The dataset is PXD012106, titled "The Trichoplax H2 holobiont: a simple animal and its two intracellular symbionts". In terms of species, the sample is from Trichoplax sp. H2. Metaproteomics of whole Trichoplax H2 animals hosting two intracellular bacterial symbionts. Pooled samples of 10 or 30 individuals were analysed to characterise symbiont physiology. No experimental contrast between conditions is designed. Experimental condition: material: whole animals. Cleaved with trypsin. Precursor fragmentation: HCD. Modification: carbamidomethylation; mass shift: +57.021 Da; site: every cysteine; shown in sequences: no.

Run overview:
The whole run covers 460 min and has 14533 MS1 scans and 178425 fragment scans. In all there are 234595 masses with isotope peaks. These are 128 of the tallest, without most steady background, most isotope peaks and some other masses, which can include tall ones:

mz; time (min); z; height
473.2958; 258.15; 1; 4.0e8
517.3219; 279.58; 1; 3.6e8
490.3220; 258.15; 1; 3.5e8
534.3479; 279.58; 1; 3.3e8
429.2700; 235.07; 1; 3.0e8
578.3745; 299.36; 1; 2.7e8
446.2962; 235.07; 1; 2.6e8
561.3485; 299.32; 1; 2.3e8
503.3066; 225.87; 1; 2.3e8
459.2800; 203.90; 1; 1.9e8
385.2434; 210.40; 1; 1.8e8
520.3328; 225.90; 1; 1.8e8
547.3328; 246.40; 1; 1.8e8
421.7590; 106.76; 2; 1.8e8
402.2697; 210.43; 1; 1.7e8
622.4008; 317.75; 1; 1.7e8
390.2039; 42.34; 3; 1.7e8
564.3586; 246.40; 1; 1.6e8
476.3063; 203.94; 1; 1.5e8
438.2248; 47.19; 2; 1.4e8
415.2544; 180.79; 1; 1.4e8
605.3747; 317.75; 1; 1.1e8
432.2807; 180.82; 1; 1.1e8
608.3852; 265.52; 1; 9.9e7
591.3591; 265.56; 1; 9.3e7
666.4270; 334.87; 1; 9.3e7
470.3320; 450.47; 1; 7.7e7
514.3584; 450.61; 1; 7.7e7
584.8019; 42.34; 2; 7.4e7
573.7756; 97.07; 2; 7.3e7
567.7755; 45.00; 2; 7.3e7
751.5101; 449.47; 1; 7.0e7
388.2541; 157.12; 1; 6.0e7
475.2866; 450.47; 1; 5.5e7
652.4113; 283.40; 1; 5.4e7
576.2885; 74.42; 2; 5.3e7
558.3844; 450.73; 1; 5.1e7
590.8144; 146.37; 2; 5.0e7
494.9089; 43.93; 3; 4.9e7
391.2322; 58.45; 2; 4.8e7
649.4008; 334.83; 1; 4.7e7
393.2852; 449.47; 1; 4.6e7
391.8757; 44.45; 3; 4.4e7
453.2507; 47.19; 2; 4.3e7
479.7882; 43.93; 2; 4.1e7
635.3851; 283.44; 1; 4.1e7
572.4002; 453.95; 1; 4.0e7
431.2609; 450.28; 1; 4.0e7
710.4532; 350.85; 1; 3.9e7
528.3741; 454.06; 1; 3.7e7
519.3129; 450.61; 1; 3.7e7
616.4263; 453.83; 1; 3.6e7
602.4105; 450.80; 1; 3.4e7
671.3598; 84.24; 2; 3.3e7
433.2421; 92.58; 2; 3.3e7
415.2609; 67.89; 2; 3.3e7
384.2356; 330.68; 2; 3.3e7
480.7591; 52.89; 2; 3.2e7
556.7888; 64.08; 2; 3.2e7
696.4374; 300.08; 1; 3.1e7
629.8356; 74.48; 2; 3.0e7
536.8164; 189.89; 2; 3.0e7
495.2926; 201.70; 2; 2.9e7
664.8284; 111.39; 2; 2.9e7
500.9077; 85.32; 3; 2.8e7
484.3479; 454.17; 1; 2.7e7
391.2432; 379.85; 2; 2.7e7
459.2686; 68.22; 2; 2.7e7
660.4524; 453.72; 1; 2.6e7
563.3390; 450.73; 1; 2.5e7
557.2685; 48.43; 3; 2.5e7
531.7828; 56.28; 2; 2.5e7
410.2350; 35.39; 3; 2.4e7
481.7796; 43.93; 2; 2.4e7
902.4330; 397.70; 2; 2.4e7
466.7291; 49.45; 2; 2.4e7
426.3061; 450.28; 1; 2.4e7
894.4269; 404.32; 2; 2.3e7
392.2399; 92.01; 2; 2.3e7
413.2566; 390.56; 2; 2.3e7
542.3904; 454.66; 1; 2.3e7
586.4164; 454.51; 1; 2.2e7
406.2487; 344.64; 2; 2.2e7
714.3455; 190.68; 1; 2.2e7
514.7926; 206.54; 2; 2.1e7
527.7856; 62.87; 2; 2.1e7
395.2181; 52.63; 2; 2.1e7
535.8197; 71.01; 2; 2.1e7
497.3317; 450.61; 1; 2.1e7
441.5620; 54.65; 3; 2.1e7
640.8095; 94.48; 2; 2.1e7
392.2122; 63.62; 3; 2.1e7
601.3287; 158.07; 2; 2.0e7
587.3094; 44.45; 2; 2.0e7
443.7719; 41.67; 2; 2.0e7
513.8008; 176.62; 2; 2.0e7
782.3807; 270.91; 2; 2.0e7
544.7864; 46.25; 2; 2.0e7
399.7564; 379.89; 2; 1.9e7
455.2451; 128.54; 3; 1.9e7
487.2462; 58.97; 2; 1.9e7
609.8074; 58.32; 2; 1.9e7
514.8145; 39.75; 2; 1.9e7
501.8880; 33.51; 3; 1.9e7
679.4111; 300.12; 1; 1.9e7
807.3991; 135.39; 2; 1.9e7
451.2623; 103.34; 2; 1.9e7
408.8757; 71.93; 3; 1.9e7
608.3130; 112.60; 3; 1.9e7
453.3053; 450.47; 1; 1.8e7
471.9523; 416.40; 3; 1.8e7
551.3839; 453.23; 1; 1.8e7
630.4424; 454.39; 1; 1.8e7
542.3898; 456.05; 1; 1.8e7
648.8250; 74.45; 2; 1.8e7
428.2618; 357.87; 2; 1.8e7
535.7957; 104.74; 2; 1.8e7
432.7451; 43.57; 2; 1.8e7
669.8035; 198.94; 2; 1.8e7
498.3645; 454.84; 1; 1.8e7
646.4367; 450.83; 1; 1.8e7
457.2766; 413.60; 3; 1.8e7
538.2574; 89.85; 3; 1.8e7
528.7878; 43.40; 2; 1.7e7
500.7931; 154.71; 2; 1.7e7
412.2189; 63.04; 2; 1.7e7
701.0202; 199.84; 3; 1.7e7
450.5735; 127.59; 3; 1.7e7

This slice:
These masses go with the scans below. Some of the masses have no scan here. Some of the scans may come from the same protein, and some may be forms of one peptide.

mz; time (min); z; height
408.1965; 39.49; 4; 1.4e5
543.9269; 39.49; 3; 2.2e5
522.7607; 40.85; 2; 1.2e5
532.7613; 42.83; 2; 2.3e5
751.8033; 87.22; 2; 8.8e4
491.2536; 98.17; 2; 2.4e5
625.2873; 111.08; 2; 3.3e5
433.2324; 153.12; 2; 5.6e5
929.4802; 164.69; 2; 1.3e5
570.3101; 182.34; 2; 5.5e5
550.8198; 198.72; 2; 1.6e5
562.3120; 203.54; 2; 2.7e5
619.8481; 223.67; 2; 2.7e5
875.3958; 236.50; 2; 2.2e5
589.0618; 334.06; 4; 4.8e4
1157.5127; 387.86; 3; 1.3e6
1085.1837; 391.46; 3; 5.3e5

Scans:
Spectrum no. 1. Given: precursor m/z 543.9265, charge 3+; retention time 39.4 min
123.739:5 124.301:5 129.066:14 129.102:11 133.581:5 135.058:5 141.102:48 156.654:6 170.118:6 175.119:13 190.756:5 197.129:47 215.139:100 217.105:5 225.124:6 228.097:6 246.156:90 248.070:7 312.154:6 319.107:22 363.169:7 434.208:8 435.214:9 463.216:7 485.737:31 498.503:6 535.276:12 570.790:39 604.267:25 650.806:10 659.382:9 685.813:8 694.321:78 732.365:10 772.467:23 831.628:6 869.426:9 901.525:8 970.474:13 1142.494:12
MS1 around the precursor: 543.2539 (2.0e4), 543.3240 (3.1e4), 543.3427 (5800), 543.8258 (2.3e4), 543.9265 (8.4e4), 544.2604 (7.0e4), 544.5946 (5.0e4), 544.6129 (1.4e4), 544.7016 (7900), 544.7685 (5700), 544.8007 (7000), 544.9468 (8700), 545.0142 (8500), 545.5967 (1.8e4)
Assigned peaks:
y(1) +R	175.12
y(2) +A	246.16
y(5) +NED	604.27
y(6) +K	732.37
y(7) +H	869.43
y(7)++	435.21
y(8) +T	970.47
y(8)++	485.74
y(9)++ +V	535.28
y(10)++ +A	570.79
y(11)++ +C	650.81
y(11)+++	434.21
y(12)++ +S	694.32
y(12)+++	463.22
y(12)-NH3++	685.81
b(2)-H2O	225.12
b(3)-H2O	312.15
a(2)	215.14
internal SC	248.07
internal SCA	319.11
Sequence: EISCAVTHKNEDAR, probability 99%

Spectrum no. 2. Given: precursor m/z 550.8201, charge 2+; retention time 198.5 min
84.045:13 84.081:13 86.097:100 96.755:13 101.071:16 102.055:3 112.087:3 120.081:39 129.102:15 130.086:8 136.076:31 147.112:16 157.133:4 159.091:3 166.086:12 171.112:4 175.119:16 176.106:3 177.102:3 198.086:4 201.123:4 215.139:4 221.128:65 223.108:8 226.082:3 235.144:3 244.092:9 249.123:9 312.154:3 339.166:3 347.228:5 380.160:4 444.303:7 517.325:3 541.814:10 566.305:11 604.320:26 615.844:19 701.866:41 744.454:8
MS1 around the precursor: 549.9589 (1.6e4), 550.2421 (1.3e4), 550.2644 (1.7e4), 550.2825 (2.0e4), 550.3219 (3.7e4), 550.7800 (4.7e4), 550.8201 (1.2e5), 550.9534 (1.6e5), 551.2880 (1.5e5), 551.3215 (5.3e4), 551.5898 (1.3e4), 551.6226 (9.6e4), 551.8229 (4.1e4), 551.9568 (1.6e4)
Assigned peaks:
y(1) +K	147.11
y(3) +SI	347.23
y(8)	744.45
b(2) +QD	244.09
y(1)-H2O	129.10
y(1)-NH3	130.09
b(2)-H2O	226.08
b(3)-H2O	339.17
a(1)	101.07
p-H2O++	541.81
imm. Q-NH3	84.05
imm. K-NH3	84.08
imm. L/I	86.10
Sequence: QDIGGLGISIK, probability 99%

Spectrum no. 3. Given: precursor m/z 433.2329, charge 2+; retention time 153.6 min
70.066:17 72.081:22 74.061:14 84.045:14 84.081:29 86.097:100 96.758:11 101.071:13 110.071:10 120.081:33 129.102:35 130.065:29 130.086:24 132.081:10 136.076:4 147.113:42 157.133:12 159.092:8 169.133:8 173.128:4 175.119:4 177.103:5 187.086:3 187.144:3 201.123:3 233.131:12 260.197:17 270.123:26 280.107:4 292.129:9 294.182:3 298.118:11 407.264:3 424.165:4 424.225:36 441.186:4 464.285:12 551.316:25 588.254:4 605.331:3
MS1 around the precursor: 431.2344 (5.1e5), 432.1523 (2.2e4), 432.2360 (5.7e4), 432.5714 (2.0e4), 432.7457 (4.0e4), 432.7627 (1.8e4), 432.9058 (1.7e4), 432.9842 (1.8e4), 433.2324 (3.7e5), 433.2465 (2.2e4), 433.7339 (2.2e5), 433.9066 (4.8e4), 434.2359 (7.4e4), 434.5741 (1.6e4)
Assigned peaks:
y(1) +K	147.11
y(2) +L	260.20
y(3) +F	407.26
y(4) +G	464.29
y(5) +S	551.32
y(1)-H2O	129.10
y(1)-NH3	130.09
b(2)-NH3	298.12
b(4)-H2O	441.19
b(5)-H2O	588.25
a(1)	101.07
p-H2O++	424.23
internal SGF	292.13
imm. Q-NH3	84.05
imm. K-NH3	84.08
imm. L/I	86.10
imm. F	120.08
imm. W	159.09
Sequence: QWSGFLK, probability 99%

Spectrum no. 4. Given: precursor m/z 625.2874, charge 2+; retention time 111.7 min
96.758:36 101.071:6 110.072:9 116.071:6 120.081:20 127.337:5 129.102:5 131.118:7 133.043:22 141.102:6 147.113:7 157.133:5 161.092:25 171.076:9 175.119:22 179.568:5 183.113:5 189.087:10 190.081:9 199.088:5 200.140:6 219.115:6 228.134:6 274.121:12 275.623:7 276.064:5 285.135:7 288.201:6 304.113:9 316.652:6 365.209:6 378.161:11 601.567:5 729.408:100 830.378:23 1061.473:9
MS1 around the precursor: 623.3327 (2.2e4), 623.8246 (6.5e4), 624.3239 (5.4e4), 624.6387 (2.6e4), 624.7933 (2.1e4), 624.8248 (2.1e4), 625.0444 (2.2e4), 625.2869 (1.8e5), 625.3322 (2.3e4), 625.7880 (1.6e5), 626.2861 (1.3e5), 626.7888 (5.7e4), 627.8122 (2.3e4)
Assigned peaks:
y(1) +R	175.12
y(2) +L	288.20
y(6)	729.41
y(6)++	365.21
b(2) +TS	189.09
b(3) +D	304.11
b(2)-H2O	171.08
a(2)	161.09
internal CI	274.12
imm. C(cam)	133.04
Sequence: TSDGCPACILR, probability 99%

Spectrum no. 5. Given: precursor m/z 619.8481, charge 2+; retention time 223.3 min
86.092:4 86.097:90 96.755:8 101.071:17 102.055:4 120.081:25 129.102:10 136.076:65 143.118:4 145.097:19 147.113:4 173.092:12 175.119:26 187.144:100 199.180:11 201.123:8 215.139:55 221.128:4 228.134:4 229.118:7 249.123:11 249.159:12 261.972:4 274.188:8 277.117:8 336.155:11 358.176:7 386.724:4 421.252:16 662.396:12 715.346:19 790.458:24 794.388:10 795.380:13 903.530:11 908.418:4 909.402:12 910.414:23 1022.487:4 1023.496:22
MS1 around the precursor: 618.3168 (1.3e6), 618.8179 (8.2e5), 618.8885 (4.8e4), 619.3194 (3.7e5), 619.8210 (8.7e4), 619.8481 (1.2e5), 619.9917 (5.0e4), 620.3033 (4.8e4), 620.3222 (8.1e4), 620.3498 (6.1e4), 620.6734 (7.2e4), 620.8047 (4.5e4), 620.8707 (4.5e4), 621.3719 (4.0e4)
Assigned peaks:
y(1) +R	175.12
y(2) +V	274.19
y(3) +F	421.25
y(5) +QI	662.40
y(6) +Q	790.46
y(7) +L	903.53
b(2) +TA	173.09
b(3) +Y	336.16
a(2)	145.10
imm. L/I	86.10
imm. Q	101.07
imm. F	120.08
imm. Y	136.08
Sequence: TAYLQQIFVR, probability 99%

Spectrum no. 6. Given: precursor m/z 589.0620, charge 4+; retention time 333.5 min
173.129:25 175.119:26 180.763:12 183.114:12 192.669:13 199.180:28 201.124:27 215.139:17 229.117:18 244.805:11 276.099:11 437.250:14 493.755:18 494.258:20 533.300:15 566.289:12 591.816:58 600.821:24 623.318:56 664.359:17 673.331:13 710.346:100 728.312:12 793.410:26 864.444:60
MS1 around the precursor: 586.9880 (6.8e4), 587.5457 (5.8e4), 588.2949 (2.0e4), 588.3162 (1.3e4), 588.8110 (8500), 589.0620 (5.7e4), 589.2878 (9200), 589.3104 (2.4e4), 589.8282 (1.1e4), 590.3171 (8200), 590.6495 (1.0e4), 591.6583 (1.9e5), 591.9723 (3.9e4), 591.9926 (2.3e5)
Assigned peaks:
y(1) +R	175.12
y(3) +VY	437.25
y(4) +E	566.29
y(5) +G	623.32
y(6) +S	710.35
b(9)++	493.76
b(11)++ +IT	600.82
y(14)-NH3++	793.41
b(11)-H2O++	591.82
a(2)	199.18
internal TV-CO	173.13
internal TV-H2O	183.11
internal TV	201.12
internal IT	215.14
internal EV	229.12
b(9)++ M+1	494.26
Sequence: ILHEAEGHVITLETVSGEVYR isolated at M+1, probability 90%

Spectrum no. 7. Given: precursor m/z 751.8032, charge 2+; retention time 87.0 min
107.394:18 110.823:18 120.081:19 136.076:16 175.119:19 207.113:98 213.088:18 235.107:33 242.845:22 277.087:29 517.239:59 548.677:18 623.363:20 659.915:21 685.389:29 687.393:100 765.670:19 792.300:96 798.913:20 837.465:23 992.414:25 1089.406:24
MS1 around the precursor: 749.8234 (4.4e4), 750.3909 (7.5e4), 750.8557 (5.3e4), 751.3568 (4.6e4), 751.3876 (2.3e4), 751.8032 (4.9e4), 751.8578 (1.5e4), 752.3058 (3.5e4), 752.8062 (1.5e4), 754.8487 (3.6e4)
Assigned peaks:
y(1) +R	175.12
y(4) +NNN	517.24
y(6) +CD	792.30
y(8) +SI	992.41
b(2) +SF	235.11
a(2)	207.11
imm. F	120.08
Sequence: SFEM[Oxidation]SICDNNNR, probability 90%

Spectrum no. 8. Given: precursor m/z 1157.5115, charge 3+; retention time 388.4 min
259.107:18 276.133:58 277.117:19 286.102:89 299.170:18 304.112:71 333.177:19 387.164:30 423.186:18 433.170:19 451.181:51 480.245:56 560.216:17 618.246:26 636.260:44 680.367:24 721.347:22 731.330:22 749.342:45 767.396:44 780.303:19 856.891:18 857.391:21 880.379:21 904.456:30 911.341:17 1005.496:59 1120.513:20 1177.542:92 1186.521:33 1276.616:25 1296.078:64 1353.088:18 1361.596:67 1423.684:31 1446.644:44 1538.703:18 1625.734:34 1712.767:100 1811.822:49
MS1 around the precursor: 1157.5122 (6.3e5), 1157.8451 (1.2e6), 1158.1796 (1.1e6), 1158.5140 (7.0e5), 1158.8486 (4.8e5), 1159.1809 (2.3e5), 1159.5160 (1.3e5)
Assigned peaks:
y(3) +DAK	333.18
y(4) +F	480.25
y(6) +SI	680.37
y(7) +S	767.40
y(8) +H	904.46
y(9) +T	1005.50
y(10) +D	1120.51
y(11) +G	1177.54
y(12) +V	1276.62
y(13) +F	1423.68
y(14) +D	1538.70
y(15) +S	1625.73
y(16) +S	1712.77
y(16)++	856.89
y(17) +V	1811.82
y(24)++	1296.08
y(25)++ +M	1361.60
y(27)++ +GI	1446.64
b(3) +SSE	304.11
b(4) +F	451.18
b(6) +QG	636.26
b(7) +I	749.34
b(8) +M	880.38
y(25)-NH3++	1353.09
b(3)-H2O	286.10
b(4)-H2O	433.17
b(6)-H2O	618.25
b(7)-H2O	731.33
a(4)	423.19
a(7)	721.35
internal EF-H2O	259.11
internal FQ	276.13
internal EF	277.12
internal QGI	299.17
y(16)++ M+1	857.39
Sequence: SSEFQGIMGYTEDDVVSSDFVGDTHSSIFDAK, probability 99%

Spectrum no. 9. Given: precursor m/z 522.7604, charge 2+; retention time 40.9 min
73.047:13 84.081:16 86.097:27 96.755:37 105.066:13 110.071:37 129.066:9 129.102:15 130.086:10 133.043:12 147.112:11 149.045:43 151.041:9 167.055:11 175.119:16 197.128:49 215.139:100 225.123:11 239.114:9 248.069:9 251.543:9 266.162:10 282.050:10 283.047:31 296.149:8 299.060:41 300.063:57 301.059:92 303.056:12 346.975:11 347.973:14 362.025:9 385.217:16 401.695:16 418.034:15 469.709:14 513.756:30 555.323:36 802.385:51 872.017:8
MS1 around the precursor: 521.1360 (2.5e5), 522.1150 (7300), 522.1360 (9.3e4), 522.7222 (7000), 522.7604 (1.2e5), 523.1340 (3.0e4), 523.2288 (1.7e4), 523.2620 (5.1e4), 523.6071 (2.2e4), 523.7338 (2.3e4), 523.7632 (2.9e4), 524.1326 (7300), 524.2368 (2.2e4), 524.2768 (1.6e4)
Relative to scan 1, this peptide measures about 585.25 Da lighter. Shifted by that mass, divided by the ion's charge: scan 1's y(6) to 147.11 (y(1) here), y(8) to 385.22 (y(3) here), y(12)++ to 401.70 (y(7)++ here).
Assigned peaks:
y(1) +K	147.11
y(3) +TH	385.22
y(5) +AV	555.32
y(7) +SC	802.39
y(7)++	401.70
y(1)-H2O	129.10
y(1)-NH3	130.09
y(2)-H2O	266.16
b(2)-H2O	225.12
a(2)	215.14
p-H2O++	513.76
imm. K-NH3	84.08
imm. L/I	86.10
imm. H	110.07
imm. C(cam)	133.04
Sequence: EISCAVTHK, probability 95%

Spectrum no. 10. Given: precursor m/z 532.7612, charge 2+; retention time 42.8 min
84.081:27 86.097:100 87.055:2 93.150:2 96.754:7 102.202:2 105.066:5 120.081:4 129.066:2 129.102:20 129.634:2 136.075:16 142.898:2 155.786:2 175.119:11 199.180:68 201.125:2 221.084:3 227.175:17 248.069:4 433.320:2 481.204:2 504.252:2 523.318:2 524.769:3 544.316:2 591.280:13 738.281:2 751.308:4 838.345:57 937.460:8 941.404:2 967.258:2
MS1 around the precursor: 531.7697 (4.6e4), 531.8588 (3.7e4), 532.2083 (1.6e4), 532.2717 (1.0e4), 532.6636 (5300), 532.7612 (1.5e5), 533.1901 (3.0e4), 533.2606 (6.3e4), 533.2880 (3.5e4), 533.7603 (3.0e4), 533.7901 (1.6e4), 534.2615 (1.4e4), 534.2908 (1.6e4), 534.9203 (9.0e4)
Assigned peaks:
y(1) +R	175.12
y(4) +NNT	504.25
y(5) +S	591.28
y(6) +C	751.31
y(7) +S	838.35
b(2) +LI	227.18
a(2)	199.18
internal IS	201.13
internal SC	248.07
imm. L/I	86.10
imm. N	87.06
Sequence: LISCSNNTR, probability 99%

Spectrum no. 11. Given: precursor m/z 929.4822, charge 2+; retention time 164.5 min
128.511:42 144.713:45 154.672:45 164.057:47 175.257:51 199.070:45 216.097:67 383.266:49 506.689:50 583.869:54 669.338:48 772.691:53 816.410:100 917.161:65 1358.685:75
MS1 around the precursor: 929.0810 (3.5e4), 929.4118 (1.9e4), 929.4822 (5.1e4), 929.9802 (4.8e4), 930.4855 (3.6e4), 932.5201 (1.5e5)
Assigned peaks:
y(7)	816.41
b(2) +SQ	216.10
b(2)-NH3	199.07
Sequence: SQQGVLTNTLPNEEVTK, probability 60%

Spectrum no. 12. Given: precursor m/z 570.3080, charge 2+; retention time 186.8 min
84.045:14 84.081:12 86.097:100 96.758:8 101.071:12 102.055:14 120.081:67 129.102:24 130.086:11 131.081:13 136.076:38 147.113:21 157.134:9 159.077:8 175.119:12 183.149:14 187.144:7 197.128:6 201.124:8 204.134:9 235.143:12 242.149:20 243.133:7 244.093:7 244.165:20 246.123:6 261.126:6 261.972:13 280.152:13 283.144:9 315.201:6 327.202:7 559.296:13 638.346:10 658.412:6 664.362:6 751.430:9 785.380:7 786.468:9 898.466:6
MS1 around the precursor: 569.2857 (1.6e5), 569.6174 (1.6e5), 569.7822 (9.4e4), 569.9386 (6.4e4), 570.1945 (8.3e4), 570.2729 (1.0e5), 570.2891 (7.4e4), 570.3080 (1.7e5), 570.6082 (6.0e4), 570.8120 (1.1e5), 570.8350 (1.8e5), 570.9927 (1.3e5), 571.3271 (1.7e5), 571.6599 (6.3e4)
Assigned peaks:
y(1) +K	147.11
y(6)	638.35
y(7) +L	751.43
y(8) +M[Oxidation]	898.47
b(3) +AGI	242.15
y(1)-H2O	129.10
y(1)-NH3	130.09
a(2)	101.07
internal GT-CO	131.08
internal GT	159.08
internal LS	201.12
internal IM[Oxidation]	261.13
imm. K-NH3	84.08
imm. L/I	86.10
imm. F	120.08
Sequence: AGIM[Oxidation]LSGTFVK, probability 90%

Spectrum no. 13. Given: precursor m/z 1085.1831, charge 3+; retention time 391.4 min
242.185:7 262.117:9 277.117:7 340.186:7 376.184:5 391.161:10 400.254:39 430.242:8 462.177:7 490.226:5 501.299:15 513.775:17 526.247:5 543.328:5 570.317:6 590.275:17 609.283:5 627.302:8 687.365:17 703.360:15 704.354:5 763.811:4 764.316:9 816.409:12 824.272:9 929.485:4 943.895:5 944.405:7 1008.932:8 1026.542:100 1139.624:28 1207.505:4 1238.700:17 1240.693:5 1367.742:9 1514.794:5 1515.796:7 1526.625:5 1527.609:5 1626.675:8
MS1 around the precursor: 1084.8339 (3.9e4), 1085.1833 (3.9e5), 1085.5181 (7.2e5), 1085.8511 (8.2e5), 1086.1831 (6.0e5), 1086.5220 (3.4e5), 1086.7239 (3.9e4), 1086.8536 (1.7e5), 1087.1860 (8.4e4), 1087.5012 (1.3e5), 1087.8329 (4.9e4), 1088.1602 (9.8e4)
Assigned peaks:
y(4)	400.25
y(5) +T	501.30
y(7) +GE	687.37
y(8) +E	816.41
y(9) +L	929.49
y(10) +P	1026.54
y(10)++	513.78
y(11) +L	1139.62
y(11)++	570.32
y(12) +V	1238.70
y(13) +E	1367.74
y(14) +F	1514.79
b(2) +IK	242.19
b(5) +GPF	543.33
b(6) +C	703.36
b(10)	1207.51
b(13) +FGD	1526.63
b(13)++	763.81
b(16)++ +VNF	943.90
internal NF	262.12
internal FE	277.12
internal PLE	340.19
internal FEV	376.18
internal NFE	391.16
internal KGPF	430.24
internal GPFC	462.18
internal VNFE	490.23
internal PLEGE	526.25
b(16)++ M+1	944.41
y(14) M+1	1515.80
Sequence: IKGPFCPCSCFGDVNFEVLPLEGETPVGK, probability 99%

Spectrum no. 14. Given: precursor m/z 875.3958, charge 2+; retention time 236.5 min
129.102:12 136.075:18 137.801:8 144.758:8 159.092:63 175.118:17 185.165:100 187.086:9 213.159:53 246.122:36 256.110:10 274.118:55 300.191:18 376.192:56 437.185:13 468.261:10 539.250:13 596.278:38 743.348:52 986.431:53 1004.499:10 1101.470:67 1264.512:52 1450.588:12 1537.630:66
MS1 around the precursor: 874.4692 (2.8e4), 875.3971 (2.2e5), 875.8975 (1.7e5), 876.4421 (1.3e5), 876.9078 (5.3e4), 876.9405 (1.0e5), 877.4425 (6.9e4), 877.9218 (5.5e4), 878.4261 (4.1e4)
Assigned peaks:
y(1) +R	175.12
y(3) +SN	376.19
y(4) +Y	539.25
y(5) +G	596.28
y(6) +F	743.35
y(8) +NE	986.43
y(9) +D	1101.47
y(10) +Y	1264.51
y(11) +W	1450.59
y(12) +S	1537.63
b(2) +LV	213.16
b(3) +S	300.19
b(4)-H2O	468.26
a(2)	185.17
internal SW-CO	246.12
internal SW	274.12
imm. Y	136.08
imm. W	159.09
Sequence: LVSWYDNEFGYSNR, probability 99%

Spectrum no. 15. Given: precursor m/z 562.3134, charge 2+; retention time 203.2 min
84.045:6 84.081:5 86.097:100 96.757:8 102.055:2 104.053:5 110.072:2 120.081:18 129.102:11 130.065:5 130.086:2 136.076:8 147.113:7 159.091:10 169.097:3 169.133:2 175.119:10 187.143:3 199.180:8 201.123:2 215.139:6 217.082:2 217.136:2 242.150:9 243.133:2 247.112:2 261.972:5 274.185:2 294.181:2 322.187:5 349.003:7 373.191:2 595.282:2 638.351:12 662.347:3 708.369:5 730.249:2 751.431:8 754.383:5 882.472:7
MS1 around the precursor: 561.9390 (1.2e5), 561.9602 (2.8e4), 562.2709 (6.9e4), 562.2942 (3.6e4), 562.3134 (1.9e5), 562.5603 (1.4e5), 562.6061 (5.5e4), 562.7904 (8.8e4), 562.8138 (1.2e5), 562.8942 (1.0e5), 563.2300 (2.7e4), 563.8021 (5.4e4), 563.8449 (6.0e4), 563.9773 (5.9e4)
Compared with scan 12, the neutral mass is about 15.99 Da lighter. Shared peaks include scan 12's b(3), y(1), y(6) and y(7). Shifted by that mass: that scan's y(8) to 882.47.
Assigned peaks:
y(1) +K	147.11
y(6)	638.35
y(7) +L	751.43
y(8) +M	882.47
b(3) +AGI	242.15
b(4) +M	373.19
y(1)-H2O	129.10
y(1)-NH3	130.09
internal LS	201.12
imm. K-NH3	84.08
imm. L/I	86.10
imm. M	104.05
imm. F	120.08
Sequence: AGIMLSGTFVK, probability 90%

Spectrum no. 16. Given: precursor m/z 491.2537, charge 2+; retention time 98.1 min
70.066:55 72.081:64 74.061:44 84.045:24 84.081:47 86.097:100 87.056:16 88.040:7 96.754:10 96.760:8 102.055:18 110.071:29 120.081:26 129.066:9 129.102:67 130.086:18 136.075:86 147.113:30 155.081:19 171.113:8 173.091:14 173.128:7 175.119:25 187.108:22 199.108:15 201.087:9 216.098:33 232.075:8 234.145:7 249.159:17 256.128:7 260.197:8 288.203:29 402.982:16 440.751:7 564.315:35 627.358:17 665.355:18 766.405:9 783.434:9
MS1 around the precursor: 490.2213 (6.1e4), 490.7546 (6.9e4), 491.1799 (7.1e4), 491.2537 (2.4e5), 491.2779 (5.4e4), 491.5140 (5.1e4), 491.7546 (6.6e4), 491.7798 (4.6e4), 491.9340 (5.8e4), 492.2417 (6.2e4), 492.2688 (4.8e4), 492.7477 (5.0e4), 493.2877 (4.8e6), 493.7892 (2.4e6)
Assigned peaks:
y(1) +R	175.12
y(2) +I	288.20
y(4) +FE	564.32
y(5) +T	665.36
y(6) +T	766.41
b(2) +TN	216.10
a(1)	74.06
imm. E-H2O	84.05
imm. L/I	86.10
imm. N	87.06
imm. E	102.06
imm. F	120.08
Sequence: TNTTFEIR, probability 99%

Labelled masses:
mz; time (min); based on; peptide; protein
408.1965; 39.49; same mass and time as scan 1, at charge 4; EISCAVTHKNEDAR; PDZ domain-containing protein (B3RV62)
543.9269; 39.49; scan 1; EISCAVTHKNEDAR; PDZ domain-containing protein (B3RV62)
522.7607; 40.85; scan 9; EISCAVTHK; PDZ domain-containing protein (B3RV62)
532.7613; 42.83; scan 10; LISCSNNTR; PDZ domain-containing protein (B3RV62)
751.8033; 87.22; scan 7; SFEM[Oxidation]SICDNNNR; Phospholipid scramblase (B3RTR2)
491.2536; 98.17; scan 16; TNTTFEIR; PDZ domain-containing protein (B3RV62)
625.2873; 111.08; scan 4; TSDGCPACILR; PDZ domain-containing protein (B3RV62)
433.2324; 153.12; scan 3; QWSGFLK; Phospholipid scramblase (B3RTR2)
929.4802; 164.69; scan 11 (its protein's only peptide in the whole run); SQQGVLTNTLPNEEVTK (uncertain); Ciliary microtubule inner protein 2A-C-like domain-containing protein (B3RNF6), if the peptide is right (rests on one peptide)
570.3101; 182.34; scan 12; AGIM[Oxidation]LSGTFVK; Glyceraldehyde-3-phosphate dehydrogenase (B3RZS0)
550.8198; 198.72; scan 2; QDIGGLGISIK; PDZ domain-containing protein (B3RV62)
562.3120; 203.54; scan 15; AGIMLSGTFVK; Glyceraldehyde-3-phosphate dehydrogenase (B3RZS0)
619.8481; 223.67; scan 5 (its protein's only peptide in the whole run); TAYLQQIFVR; Small nuclear ribonucleoprotein Sm D3 (B3RYX6) (rests on one peptide)
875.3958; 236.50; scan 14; LVSWYDNEFGYSNR; Glyceraldehyde-3-phosphate dehydrogenase (B3RZS0)
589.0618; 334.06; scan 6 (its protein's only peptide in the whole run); ILHEAEGHVITLETVSGEVYR isolated at M+1; Small nuclear ribonucleoprotein Sm D3 (B3RYX6) (rests on one peptide)
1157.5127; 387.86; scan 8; SSEFQGIMGYTEDDVVSSDFVGDTHSSIFDAK; Glyceraldehyde-3-phosphate dehydrogenase (B3RZS0)
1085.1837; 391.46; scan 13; IKGPFCPCSCFGDVNFEVLPLEGETPVGK; Phospholipid scramblase (B3RTR2)

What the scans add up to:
- Scans 1, 2, 4, 9, 10 and 16: 6 peptides of PDZ domain-containing protein (TRIADDRAFT_24172, B3RV62, Trichoplax adhaerens). These scans cover residues 121-131, 256-274, 379-387 and 436-449 of its 537 residues.
- Scans 3, 7 and 13: 3 peptides of Phospholipid scramblase (TRIADDRAFT_24205, B3RTR2, Trichoplax adhaerens). These scans cover residues 74-85, 145-173 and 177-183 of its 229 residues.
- Scans 5 and 6: 2 peptides of Small nuclear ribonucleoprotein Sm D3 (TRIADDRAFT_8416, B3RYX6, Trichoplax adhaerens). These scans cover residues 9-29 and 55-64 of its 101 residues.
- Scans 8, 12, 14 and 15: 3 peptides of Glyceraldehyde-3-phosphate dehydrogenase (TRIADDRAFT_64020, B3RZS0, Trichoplax adhaerens). These scans cover residues 267-323 of its 334 residues.